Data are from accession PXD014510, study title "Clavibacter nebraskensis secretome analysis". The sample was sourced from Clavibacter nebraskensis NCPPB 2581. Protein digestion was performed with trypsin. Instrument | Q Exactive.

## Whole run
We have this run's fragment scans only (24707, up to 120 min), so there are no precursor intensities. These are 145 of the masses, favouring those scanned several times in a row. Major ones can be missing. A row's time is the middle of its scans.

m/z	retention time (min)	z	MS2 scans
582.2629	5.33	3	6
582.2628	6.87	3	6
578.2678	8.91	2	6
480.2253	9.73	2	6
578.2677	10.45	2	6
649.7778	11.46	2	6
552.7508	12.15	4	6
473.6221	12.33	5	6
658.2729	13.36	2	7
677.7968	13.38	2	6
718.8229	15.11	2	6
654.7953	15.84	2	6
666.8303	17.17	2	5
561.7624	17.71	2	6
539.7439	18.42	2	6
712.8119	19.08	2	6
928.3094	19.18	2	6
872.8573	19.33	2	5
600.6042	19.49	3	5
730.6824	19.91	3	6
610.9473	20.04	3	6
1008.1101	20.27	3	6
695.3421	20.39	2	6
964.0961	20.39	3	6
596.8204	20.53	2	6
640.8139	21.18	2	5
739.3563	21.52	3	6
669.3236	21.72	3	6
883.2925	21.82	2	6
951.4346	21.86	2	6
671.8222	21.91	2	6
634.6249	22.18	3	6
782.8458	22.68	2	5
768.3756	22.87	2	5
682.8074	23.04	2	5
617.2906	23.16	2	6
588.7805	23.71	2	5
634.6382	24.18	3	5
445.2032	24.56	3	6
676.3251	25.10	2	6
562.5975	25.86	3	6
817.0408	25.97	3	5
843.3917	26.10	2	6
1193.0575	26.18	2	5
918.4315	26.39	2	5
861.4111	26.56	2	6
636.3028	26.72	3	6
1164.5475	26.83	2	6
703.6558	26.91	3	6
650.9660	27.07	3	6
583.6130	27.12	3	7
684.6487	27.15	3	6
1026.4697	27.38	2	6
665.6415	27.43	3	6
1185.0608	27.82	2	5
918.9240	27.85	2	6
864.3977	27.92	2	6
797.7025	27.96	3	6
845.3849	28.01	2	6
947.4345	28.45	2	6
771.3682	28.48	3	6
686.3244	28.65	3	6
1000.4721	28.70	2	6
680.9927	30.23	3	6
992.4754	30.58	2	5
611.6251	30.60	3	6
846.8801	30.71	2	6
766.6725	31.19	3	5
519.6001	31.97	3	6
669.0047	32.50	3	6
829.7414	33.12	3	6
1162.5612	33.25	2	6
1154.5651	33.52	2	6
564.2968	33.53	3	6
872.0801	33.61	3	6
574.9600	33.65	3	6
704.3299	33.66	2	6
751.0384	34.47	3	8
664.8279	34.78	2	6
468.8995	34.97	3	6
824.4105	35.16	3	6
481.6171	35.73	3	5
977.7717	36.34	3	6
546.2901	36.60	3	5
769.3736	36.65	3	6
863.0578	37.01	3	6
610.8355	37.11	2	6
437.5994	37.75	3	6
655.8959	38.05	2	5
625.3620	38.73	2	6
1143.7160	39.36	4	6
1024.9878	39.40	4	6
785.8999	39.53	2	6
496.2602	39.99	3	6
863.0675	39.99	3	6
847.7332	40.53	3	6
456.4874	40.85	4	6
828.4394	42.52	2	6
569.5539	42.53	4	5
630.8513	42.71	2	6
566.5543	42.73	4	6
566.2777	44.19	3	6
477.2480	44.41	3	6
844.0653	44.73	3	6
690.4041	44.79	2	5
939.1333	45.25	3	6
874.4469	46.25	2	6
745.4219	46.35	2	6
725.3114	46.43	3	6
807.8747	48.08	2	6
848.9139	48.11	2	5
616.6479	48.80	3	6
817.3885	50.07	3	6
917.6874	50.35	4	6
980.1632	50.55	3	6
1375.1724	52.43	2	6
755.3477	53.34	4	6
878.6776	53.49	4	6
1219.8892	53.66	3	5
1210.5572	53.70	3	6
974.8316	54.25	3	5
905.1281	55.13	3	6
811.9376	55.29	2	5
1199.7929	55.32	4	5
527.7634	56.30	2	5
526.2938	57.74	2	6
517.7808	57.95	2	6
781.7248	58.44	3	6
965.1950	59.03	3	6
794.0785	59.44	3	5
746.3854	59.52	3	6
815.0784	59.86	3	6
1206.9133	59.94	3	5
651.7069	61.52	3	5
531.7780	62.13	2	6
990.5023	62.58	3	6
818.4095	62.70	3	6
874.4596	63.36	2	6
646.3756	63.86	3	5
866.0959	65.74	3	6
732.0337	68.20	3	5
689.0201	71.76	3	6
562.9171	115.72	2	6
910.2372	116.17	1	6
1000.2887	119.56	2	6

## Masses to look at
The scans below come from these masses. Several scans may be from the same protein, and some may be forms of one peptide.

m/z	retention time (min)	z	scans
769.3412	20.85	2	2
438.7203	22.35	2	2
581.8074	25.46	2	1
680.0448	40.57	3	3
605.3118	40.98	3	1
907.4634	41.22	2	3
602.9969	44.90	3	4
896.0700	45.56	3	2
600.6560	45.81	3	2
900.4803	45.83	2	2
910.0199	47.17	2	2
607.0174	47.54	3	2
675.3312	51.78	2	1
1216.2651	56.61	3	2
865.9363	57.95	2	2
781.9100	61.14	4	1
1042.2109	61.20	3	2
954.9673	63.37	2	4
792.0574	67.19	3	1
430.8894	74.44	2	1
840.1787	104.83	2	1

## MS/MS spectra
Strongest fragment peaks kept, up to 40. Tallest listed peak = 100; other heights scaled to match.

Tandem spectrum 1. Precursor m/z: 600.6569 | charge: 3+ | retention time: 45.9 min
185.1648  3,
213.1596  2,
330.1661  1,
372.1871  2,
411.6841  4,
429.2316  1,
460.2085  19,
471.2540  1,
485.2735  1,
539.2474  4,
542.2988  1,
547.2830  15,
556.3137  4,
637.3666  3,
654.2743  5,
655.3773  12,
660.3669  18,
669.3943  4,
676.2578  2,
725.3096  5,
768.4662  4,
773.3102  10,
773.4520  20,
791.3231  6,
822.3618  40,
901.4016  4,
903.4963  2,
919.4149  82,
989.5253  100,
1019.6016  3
Annotated peaks: 372.1871 (b4), 411.6841 (y8(2+)), 460.2085 (y9(2+)), 471.2540 (b5), 539.2474 (y5), 637.3666 (b7-H2O), 654.2743 (y6), 655.3773 (b7), 725.3096 (y7), 768.4662 (b8), 822.3618 (y8), 901.4016 (y9-H2O), 919.4149 (y9)
Proposed sequence: VGSQVIAIIPPADGYGDK
Certainty: 0.99
Protein: peptidylprolyl isomerase (CMN_02128, A0AAI8ZJG8)
Likely also present: LVSELLSGVER, charge 2, m/z 601.34; its peaks: 213.1596 (b2), 429.2316 (b4), 547.2830 (y5), 660.3669 (y6), 773.4520 (y7), 989.5253 (y9)

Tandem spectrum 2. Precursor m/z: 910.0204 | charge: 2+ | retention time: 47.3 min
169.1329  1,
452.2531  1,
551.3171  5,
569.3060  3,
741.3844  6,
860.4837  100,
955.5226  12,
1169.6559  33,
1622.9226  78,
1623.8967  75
Annotated peaks: 169.1329 (a2), 452.2531 (b5), 551.3171 (b6), 569.3060 (y5), 741.3844 (y7), 860.4837 (y17(2+)), 955.5226 (y9), 1169.6559 (y11), 1622.9226 (y16)
Proposed sequence: VPPGTVVTLTLATPAPER
Certainty: 0.90
Protein: Hypothetical membrane protein (CMN_01200, A0AAI8ZHQ6)

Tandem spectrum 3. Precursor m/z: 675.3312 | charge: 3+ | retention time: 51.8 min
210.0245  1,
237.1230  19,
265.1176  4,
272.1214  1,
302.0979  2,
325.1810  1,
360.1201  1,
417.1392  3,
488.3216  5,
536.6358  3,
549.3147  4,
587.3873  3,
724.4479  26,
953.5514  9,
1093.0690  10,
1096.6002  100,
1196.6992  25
Annotated peaks: none
Proposed sequence: no reliable match

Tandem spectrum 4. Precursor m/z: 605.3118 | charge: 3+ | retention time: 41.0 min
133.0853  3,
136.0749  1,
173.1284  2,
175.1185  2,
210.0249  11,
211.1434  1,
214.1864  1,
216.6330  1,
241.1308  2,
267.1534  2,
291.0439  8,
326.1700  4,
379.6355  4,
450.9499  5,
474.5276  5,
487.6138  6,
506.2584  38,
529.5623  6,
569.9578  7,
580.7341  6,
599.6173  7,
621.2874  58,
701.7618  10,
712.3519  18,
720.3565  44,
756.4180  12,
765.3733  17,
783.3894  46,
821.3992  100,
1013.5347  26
Annotated peaks: 175.1185 (y1), 211.1434 (int(PL)), 326.1700 (int(PEV)), 506.2584 (y4), 621.2874 (y5), 712.3519 (b7), 720.3565 (y6), 765.3733 (b8-H2O), 783.3894 (b8), 821.3992 (y7), 1013.5347 (y9-H2O)
Proposed sequence: APEVTVDAPLTVDTTER
Certainty: 0.90
Protein: peptidylprolyl isomerase (CMN_02128, A0AAI8ZJG8)

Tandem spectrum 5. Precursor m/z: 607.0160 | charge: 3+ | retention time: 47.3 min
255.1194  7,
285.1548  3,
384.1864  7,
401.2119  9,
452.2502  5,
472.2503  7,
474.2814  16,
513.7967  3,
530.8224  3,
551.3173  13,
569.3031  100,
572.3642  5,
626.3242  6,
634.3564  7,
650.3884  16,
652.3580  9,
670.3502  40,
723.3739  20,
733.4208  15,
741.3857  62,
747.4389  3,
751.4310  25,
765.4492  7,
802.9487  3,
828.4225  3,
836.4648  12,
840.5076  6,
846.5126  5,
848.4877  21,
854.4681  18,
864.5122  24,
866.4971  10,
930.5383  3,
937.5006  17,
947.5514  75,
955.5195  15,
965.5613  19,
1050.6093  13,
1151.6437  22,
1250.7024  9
The same neutral mass as scan 2, at another charge and at about the same time. The peaks in common include scan 2's b5, b6, y5, y7 and y9.
Annotated peaks: 285.1548 (y5(2+)), 384.1864 (y3-NH3), 401.2119 (y3), 452.2502 (b5), 472.2503 (y4), 551.3173 (b6), 569.3031 (y5), 650.3884 (b7), 670.3502 (y6), 723.3739 (y7-H2O), 733.4208 (b8-H2O), 741.3857 (y7), 751.4310 (b8), 802.9487 (y16-H2O(2+)), 836.4648 (y8-H2O), 846.5126 (b9-H2O), 854.4681 (y8), 864.5122 (b9), 937.5006 (y9-H2O), 947.5514 (b10-H2O), 955.5195 (y9), 965.5613 (b10), 1151.6437 (y11-H2O), 1250.7024 (y12-H2O)
Proposed sequence: VPPGTVVTLTLATPAPER
Certainty: 0.99
Protein: Hypothetical membrane protein (CMN_01200, A0AAI8ZHQ6)

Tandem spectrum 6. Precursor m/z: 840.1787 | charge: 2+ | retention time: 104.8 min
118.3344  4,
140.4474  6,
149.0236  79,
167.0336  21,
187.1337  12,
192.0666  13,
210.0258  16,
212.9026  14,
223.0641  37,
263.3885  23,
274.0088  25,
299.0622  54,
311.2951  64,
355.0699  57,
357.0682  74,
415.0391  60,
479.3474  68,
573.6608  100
Annotated peaks: none
Proposed sequence: unassigned

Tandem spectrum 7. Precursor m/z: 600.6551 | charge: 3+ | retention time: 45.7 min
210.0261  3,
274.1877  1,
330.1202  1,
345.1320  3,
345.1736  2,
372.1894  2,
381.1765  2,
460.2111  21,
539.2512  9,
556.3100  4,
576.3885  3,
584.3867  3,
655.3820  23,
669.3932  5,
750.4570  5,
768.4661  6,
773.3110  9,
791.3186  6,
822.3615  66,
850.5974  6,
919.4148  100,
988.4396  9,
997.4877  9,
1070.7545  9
Same precursor as scan 1 and at about the same time. The peaks in common include scan 1's b4, b7, b8, y5, y8, y9 and y9(2+).
Annotated peaks: 372.1894 (b4), 381.1765 (int(PPAD)), 460.2111 (y9(2+)), 539.2512 (y5), 655.3820 (b7), 750.4570 (b8-H2O), 768.4661 (b8), 822.3615 (y8), 919.4148 (y9)
Proposed sequence: VGSQVIAIIPPADGYGDK
Certainty: 0.90
Protein: peptidylprolyl isomerase (CMN_02128, A0AAI8ZJG8)

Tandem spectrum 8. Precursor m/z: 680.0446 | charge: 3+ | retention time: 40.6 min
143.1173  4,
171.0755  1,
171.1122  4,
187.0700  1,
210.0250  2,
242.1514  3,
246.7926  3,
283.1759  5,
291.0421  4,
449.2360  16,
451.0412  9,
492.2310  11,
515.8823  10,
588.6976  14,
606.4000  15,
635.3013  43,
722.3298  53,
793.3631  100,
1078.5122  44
Annotated peaks: 143.1173 (a2), 171.1122 (b2), 187.0700 (int(GE)), 242.1514 (b3), 283.1759 (int(PGK)), 449.2360 (y5), 606.4000 (int(PGKPLI)), 635.3013 (y7), 722.3298 (y8), 793.3631 (y9), 1078.5122 (y12)
Proposed sequence: AVAPGKPLIIGEVASGETGGSK
Certainty: 0.90
Protein: Endoglucanase, glycosyl hydrolase family 26 (CMN_02651, A0AAI8ZKE7)

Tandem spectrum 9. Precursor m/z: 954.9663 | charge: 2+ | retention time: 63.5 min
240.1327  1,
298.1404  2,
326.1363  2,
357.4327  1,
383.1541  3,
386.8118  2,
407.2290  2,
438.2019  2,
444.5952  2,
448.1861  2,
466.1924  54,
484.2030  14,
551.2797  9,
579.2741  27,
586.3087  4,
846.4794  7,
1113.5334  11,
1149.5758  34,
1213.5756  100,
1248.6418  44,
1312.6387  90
Annotated peaks: none
Proposed sequence: not identified

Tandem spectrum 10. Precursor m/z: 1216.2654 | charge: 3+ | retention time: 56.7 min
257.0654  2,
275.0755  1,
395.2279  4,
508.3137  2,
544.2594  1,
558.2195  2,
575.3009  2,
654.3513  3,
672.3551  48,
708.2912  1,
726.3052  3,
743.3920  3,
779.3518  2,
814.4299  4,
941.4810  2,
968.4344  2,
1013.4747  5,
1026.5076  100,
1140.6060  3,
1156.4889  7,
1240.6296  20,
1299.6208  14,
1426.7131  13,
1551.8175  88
Annotated peaks: 558.2195 (b6), 575.3009 (y5), 654.3513 (y6-H2O), 672.3551 (y6), 708.2912 (b8-H2O), 726.3052 (b8), 743.3920 (y7), 814.4299 (y8), 1026.5076 (y10), 1156.4889 (b12), 1240.6296 (y12), 1551.8175 (y15)
Proposed sequence: ADGADQPAPEGFPTVTLADNGAPTITIPDAAPPTETK
Certainty: 0.90
Protein: peptidylprolyl isomerase (CMN_02128, A0AAI8ZJG8)

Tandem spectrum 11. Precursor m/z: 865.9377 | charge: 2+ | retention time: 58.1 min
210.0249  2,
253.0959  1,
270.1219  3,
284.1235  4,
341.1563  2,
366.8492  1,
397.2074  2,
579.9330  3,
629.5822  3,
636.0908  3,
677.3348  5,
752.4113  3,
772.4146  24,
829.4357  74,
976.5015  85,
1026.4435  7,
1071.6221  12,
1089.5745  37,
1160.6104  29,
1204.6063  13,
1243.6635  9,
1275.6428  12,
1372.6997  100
Annotated peaks: 270.1219 (b2-H2O), 284.1235 (int(PAD)), 341.1563 (b3-H2O), 397.2074 (int(PADL)), 772.4146 (y7), 829.4357 (y8), 976.5015 (y9), 1089.5745 (y10), 1204.6063 (y11), 1275.6428 (y12), 1372.6997 (y13)
Proposed sequence: WTAPADLFGPGMAQLR
Certainty: 0.90
Protein: Endoglucanase, glycosyl hydrolase family 26 (CMN_02651, A0AAI8ZKE7)

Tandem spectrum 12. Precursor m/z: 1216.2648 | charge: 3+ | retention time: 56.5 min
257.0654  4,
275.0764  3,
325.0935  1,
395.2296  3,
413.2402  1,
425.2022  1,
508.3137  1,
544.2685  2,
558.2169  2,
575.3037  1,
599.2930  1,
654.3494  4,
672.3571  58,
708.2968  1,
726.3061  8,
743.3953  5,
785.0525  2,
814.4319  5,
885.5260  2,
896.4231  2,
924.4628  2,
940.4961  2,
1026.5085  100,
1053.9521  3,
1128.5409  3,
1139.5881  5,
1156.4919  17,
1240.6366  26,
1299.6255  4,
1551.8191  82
The same precursor as scan 10 and at about the same time. Recurring here: that scan's b12, y5, y6, y7, y8, y10, y12 and y15.
Annotated peaks: 413.2402 (int(PTIT)), 425.2022 (int(PPTE)), 558.2169 (b6), 575.3037 (y5), 654.3494 (y6-H2O), 672.3571 (y6), 708.2968 (b8-H2O), 726.3061 (b8), 743.3953 (y7), 814.4319 (y8), 1026.5085 (y10), 1139.5881 (y11), 1156.4919 (b12), 1240.6366 (y12), 1551.8191 (y15)
Proposed sequence: ADGADQPAPEGFPTVTLADNGAPTITIPDAAPPTETK
Certainty: 0.90
Protein: peptidylprolyl isomerase (CMN_02128, A0AAI8ZJG8)

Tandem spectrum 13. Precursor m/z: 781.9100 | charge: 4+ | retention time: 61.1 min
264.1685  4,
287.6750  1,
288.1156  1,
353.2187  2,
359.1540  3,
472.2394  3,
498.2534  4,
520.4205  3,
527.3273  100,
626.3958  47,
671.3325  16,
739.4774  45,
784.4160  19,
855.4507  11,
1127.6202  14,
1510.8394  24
Annotated peaks: 264.1685 (y5(2+)), 288.1156 (b3), 353.2187 (int(VPGV)), 359.1540 (b4), 472.2394 (b5), 498.2534 (int(PATLD)), 527.3273 (y5), 626.3958 (y6), 671.3325 (b7), 739.4774 (y7), 784.4160 (b8), 855.4507 (b9)
Proposed sequence: TGEAIAQLAYNADSPLPATLDDSALVPGVVR
Certainty: 0.90
Protein: peptidylprolyl isomerase (CMN_02128, A0AAI8ZJG8)

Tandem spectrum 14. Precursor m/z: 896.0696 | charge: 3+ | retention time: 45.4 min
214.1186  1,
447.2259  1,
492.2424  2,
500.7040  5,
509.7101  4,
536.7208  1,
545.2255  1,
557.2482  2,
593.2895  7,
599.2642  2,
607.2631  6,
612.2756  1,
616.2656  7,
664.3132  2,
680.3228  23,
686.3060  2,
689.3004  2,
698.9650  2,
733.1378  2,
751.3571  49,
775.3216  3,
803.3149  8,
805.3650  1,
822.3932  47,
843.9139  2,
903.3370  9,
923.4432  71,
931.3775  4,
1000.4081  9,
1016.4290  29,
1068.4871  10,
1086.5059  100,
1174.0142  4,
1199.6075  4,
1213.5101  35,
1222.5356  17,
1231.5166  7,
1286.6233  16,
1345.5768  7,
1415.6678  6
Annotated peaks: none
Proposed sequence: no peptide assigned

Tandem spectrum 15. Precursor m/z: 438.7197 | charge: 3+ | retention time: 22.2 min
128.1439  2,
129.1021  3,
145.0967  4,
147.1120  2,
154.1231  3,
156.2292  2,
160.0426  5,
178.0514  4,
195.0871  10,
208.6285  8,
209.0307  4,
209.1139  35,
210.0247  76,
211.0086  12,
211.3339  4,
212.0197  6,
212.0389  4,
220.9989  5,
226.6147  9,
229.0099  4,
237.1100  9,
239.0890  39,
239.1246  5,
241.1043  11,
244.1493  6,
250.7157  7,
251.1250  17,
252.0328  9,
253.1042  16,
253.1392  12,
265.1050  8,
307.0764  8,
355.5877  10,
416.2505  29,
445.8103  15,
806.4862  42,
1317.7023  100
Annotated peaks: none
Proposed sequence: unassigned

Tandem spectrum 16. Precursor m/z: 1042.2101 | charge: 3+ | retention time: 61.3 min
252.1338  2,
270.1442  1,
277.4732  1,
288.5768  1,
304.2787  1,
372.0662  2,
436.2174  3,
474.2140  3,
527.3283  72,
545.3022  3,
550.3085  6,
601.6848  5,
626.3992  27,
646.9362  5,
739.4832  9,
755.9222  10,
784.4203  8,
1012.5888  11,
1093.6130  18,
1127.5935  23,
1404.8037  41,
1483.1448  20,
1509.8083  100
Same neutral mass as scan 13, in a different charge state and at about the same time. Recurring here: that scan's b8, y5, y6 and y7.
Annotated peaks: 252.1338 (int(PAT-H2O)), 270.1442 (int(PAT)), 527.3283 (y5), 626.3992 (y6), 739.4832 (y7), 784.4203 (b8), 1012.5888 (y10), 1127.5935 (y11), 1509.8083 (y15)
Proposed sequence: TGEAIAQLAYNADSPLPATLDDSALVPGVVR
Certainty: 0.60
Protein: peptidylprolyl isomerase (CMN_02128, A0AAI8ZJG8), if the peptide is right

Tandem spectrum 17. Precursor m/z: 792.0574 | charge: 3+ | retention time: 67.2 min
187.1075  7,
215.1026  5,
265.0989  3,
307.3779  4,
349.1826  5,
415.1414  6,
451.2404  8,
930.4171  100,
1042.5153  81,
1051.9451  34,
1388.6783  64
Annotated peaks: 187.1075 (a2), 215.1026 (b2), 349.1826 (y3), 930.4171 (y8), 1388.6783 (y12)
Proposed sequence: DVGTATLNDVTMLLHISEDSSR
Certainty: 0.60
Protein: Transcriptional regulator, LytR family (CMN_01499, A0AAI8ZIA9), if the peptide is right

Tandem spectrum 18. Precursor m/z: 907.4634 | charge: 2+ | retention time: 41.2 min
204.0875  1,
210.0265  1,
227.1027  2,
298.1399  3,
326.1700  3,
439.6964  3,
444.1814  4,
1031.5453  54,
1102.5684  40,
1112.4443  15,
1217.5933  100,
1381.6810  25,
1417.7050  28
Annotated peaks: 227.1027 (int(PE)), 298.1399 (b3), 326.1700 (int(PEV)), 1031.5453 (y9), 1102.5684 (y10), 1217.5933 (y11), 1417.7050 (y13)
Proposed sequence: APEVTVDAPLTVDTTER
Certainty: 0.90
Protein: peptidylprolyl isomerase (CMN_02128, A0AAI8ZJG8)

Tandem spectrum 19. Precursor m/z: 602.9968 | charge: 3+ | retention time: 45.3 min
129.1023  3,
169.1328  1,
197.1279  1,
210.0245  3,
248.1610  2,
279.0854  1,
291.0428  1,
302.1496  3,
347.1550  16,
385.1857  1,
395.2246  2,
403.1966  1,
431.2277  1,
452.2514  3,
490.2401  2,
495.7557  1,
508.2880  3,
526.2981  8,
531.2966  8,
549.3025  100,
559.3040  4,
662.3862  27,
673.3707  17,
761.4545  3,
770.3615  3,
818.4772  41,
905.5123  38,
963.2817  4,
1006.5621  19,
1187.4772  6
Annotated peaks: 129.1023 (y1-H2O), 169.1328 (int(PV-CO)), 197.1279 (int(PV)), 248.1610 (y2), 302.1496 (int(PGF)), 395.2246 (y3), 403.1966 (int(PGFT)), 431.2277 (int(PVSF)), 452.2514 (y4), 508.2880 (b6-H2O), 526.2981 (b6), 531.2966 (y5-H2O), 549.3025 (y5), 559.3040 (y11-NH3(2+)), 662.3862 (y6), 673.3707 (b7), 761.4545 (y7), 818.4772 (y8), 905.5123 (y9), 1006.5621 (y10)
Proposed sequence: GGKPVSFQTSGVIPGFTK
Certainty: 0.99
Protein: peptidylprolyl isomerase (CMN_02128, A0AAI8ZJG8)

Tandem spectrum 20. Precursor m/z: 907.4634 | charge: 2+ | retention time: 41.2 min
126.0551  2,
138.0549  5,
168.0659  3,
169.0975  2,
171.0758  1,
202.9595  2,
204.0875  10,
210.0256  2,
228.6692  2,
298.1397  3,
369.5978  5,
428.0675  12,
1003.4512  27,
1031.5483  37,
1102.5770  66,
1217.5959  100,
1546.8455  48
Same precursor as scan 18 and at about the same time. The peaks in common include scan 18's b3, y9, y10 and y11.
Annotated peaks: 169.0975 (b2), 298.1397 (b3), 1031.5483 (y9), 1102.5770 (y10), 1217.5959 (y11)
Proposed sequence: APEVTVDAPLTVDTTER
Certainty: 0.90
Protein: peptidylprolyl isomerase (CMN_02128, A0AAI8ZJG8)

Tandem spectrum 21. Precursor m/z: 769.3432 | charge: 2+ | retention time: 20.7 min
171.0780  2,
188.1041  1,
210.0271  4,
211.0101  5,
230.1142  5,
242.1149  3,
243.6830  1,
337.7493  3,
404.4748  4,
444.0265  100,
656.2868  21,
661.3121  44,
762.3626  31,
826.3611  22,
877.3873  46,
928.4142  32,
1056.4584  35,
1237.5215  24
Annotated peaks: 230.1142 (b3), 242.1149 (int(PSG)), 661.3121 (y7), 762.3626 (y8), 877.3873 (b9), 1237.5215 (y12)
Proposed sequence: TAGASC(+57.02)IDTPSGDASK
Certainty: 0.90
Protein: peptidylprolyl isomerase (CMN_02128, A0AAI8ZJG8)

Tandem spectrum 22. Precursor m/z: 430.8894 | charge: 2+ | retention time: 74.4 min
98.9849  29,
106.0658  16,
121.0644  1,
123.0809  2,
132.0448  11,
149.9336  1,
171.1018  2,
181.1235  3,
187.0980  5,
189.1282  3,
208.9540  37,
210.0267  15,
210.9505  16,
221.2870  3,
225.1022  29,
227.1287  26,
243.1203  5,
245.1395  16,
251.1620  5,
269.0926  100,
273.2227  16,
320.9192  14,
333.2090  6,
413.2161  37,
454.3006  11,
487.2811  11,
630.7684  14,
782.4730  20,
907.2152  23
Annotated peaks: none
Proposed sequence: not identified

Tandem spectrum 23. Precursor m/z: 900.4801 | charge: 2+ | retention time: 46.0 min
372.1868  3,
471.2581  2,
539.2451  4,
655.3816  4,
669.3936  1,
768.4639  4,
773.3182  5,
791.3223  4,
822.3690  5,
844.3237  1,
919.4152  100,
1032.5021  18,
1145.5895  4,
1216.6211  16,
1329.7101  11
Same neutral mass as scan 7, at another charge and at about the same time. Recurring here: that scan's b4, b7, b8, y5, y8 and y9.
Annotated peaks: 372.1868 (b4), 471.2581 (b5), 539.2451 (y5), 655.3816 (b7), 768.4639 (b8), 822.3690 (y8), 919.4152 (y9), 1032.5021 (y10), 1145.5895 (y11), 1216.6211 (y12), 1329.7101 (y13)
Proposed sequence: VGSQVIAIIPPADGYGDK
Certainty: 0.90
Protein: peptidylprolyl isomerase (CMN_02128, A0AAI8ZJG8)

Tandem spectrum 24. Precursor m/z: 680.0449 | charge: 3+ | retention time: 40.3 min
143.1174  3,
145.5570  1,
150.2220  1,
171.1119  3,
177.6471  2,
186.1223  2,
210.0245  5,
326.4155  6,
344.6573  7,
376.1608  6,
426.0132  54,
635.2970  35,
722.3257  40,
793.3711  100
Same precursor as scan 8 and at about the same time. Recurring here: that scan's b2, y7, y8 and y9.
Annotated peaks: 143.1174 (a2), 171.1119 (b2), 186.1223 (int(GK)), 635.2970 (y7), 722.3257 (y8), 793.3711 (y9)
Proposed sequence: AVAPGKPLIIGEVASGETGGSK
Certainty: 0.60
Protein: Endoglucanase, glycosyl hydrolase family 26 (CMN_02651, A0AAI8ZKE7), if the peptide is right

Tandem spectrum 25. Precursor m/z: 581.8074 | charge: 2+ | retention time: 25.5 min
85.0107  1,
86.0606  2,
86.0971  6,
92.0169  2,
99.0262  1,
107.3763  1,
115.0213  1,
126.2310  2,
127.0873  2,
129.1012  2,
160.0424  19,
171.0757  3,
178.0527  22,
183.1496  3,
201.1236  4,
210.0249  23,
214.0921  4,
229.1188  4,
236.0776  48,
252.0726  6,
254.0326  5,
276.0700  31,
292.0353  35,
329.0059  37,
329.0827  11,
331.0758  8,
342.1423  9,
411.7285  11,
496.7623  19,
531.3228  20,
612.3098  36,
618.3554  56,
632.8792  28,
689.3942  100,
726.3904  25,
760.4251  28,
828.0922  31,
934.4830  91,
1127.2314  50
Annotated peaks: 86.0971 (L/I immonium), 201.1236 (a2), 229.1188 (b2), 531.3228 (y5), 618.3554 (y6), 689.3942 (y7), 760.4251 (y8), 934.4830 (y10)
Proposed sequence: IDSSAASATALR
Certainty: 0.90
Protein: Endoglucanase, glycosyl hydrolase family 26 (CMN_02651, A0AAI8ZKE7)

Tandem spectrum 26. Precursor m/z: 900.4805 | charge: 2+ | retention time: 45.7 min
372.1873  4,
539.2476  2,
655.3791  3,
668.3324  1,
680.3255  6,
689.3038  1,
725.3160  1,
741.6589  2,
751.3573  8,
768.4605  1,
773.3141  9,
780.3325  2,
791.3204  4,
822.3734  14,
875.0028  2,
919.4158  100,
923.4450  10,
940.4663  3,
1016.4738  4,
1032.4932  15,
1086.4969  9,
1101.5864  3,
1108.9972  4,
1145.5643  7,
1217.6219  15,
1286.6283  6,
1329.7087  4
Same precursor as scan 23 and at about the same time. Shared peaks include scan 23's b4, b7, b8, y5, y8, y9, y10 and y13.
Annotated peaks: 372.1873 (b4), 539.2476 (y5), 655.3791 (b7), 725.3160 (y7), 768.4605 (b8), 822.3734 (y8), 919.4158 (y9), 1032.4932 (y10), 1329.7087 (y13)
Proposed sequence: VGSQVIAIIPPADGYGDK
Certainty: 0.90
Protein: peptidylprolyl isomerase (CMN_02128, A0AAI8ZJG8)

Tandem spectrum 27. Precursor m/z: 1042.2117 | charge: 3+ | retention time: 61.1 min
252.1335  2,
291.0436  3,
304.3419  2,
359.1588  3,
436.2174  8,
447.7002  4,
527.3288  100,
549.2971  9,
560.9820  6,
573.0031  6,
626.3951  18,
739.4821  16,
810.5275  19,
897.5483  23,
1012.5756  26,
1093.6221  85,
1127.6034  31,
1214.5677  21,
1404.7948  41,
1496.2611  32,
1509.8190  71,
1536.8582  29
Same neutral mass as scan 13, at another charge and at about the same time. Recurring here: that scan's b4, y5, y6 and y7.
Annotated peaks: 359.1588 (b4), 527.3288 (y5), 626.3951 (y6), 739.4821 (y7), 810.5275 (y8), 897.5483 (y9), 1012.5756 (y10), 1127.6034 (y11), 1509.8190 (y15)
Proposed sequence: TGEAIAQLAYNADSPLPATLDDSALVPGVVR
Certainty: 0.90
Protein: peptidylprolyl isomerase (CMN_02128, A0AAI8ZJG8)

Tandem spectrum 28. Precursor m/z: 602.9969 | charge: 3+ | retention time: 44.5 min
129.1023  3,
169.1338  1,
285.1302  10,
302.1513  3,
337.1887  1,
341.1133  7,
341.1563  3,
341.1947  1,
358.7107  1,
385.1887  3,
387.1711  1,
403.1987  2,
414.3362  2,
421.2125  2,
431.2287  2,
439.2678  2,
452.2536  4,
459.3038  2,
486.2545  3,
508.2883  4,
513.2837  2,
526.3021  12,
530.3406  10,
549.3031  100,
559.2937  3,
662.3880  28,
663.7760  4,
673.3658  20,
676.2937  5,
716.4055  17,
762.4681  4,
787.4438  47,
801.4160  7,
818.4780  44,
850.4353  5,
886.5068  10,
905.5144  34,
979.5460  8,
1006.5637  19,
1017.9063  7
Same precursor as scan 19. Recurring here: scan 19's b6, b7, y4, y5, y6, y8, y9 and y10.
Annotated peaks: 129.1023 (y1-H2O), 302.1513 (int(PGF)), 337.1887 (b7(2+)), 403.1987 (int(PGFT)), 431.2287 (int(PVSF)), 439.2678 (b5), 452.2536 (y4), 486.2545 (b10-H2O(2+)), 508.2883 (b6-H2O), 526.3021 (b6), 549.3031 (y5), 559.2937 (y11-NH3(2+)), 662.3880 (y6), 673.3658 (b7), 801.4160 (b8), 818.4780 (y8), 905.5144 (y9), 1006.5637 (y10)
Proposed sequence: GGKPVSFQTSGVIPGFTK
Certainty: 0.99
Protein: peptidylprolyl isomerase (CMN_02128, A0AAI8ZJG8)

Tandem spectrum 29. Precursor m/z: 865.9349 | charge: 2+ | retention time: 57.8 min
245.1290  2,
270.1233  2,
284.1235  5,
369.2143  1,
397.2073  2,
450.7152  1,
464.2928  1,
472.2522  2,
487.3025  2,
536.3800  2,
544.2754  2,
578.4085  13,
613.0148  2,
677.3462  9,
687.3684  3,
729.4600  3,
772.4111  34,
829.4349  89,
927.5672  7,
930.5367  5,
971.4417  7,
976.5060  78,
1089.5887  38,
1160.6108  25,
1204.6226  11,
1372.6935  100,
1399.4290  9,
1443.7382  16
Same precursor as scan 11 and at about the same time. The peaks in common include scan 11's y7, y8, y9, y10, y11 and y13.
Annotated peaks: 270.1233 (b2-H2O), 284.1235 (int(PAD)), 397.2073 (int(PADL)), 487.3025 (y4), 544.2754 (int(PADLF)), 772.4111 (y7), 829.4349 (y8), 976.5060 (y9), 1089.5887 (y10), 1204.6226 (y11), 1372.6935 (y13), 1443.7382 (y14)
Proposed sequence: WTAPADLFGPGMAQLR
Certainty: 0.99
Protein: Endoglucanase, glycosyl hydrolase family 26 (CMN_02651, A0AAI8ZKE7)

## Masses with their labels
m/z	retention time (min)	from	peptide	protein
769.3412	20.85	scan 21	TAGASC(+57.02)IDTPSGDASK	peptidylprolyl isomerase (A0AAI8ZJG8)
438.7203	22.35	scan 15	no label	-
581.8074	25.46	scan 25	IDSSAASATALR	Endoglucanase, glycosyl hydrolase family 26 (A0AAI8ZKE7)
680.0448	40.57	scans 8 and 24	AVAPGKPLIIGEVASGETGGSK	Endoglucanase, glycosyl hydrolase family 26 (A0AAI8ZKE7)
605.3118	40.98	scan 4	APEVTVDAPLTVDTTER	peptidylprolyl isomerase (A0AAI8ZJG8)
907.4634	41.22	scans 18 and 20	APEVTVDAPLTVDTTER	peptidylprolyl isomerase (A0AAI8ZJG8)
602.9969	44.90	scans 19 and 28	GGKPVSFQTSGVIPGFTK	peptidylprolyl isomerase (A0AAI8ZJG8)
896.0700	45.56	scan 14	no label	-
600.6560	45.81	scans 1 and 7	VGSQVIAIIPPADGYGDK	peptidylprolyl isomerase (A0AAI8ZJG8)
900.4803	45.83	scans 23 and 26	VGSQVIAIIPPADGYGDK	peptidylprolyl isomerase (A0AAI8ZJG8)
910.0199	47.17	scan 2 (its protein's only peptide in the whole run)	VPPGTVVTLTLATPAPER	Hypothetical membrane protein (A0AAI8ZHQ6) (rests on one peptide)
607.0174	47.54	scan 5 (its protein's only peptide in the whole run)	VPPGTVVTLTLATPAPER	Hypothetical membrane protein (A0AAI8ZHQ6) (rests on one peptide)
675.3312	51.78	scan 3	no label	-
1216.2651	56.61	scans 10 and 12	ADGADQPAPEGFPTVTLADNGAPTITIPDAAPPTETK	peptidylprolyl isomerase (A0AAI8ZJG8)
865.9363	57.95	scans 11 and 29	WTAPADLFGPGMAQLR	Endoglucanase, glycosyl hydrolase family 26 (A0AAI8ZKE7)
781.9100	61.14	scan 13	TGEAIAQLAYNADSPLPATLDDSALVPGVVR	peptidylprolyl isomerase (A0AAI8ZJG8)
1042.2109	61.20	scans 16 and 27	TGEAIAQLAYNADSPLPATLDDSALVPGVVR	peptidylprolyl isomerase (A0AAI8ZJG8)
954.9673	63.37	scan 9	no label	-
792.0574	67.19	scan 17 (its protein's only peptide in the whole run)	DVGTATLNDVTMLLHISEDSSR (uncertain)	Transcriptional regulator, LytR family (A0AAI8ZIA9), if the peptide is right (rests on one peptide)
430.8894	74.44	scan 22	no label	-
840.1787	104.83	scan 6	no label	-

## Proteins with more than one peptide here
- Scans 1, 4, 7, 10, 12, 13, 18, 19, 20, 21, 23, 26, 27 and 28: 6 peptides of peptidylprolyl isomerase (CMN_02128, A0AAI8ZJG8). These scans cover residues 45-60, 71-87, 115-145, 196-232, 272-289 and 296-313 of its 340 residues. Scan 16 may belong here too.
- Scans 8, 11, 25 and 29: 3 peptides of Endoglucanase, glycosyl hydrolase family 26 (CMN_02651, A0AAI8ZKE7). These scans cover residues 372-409 and 442-453 of its 461 residues. Scan 24 may belong here too.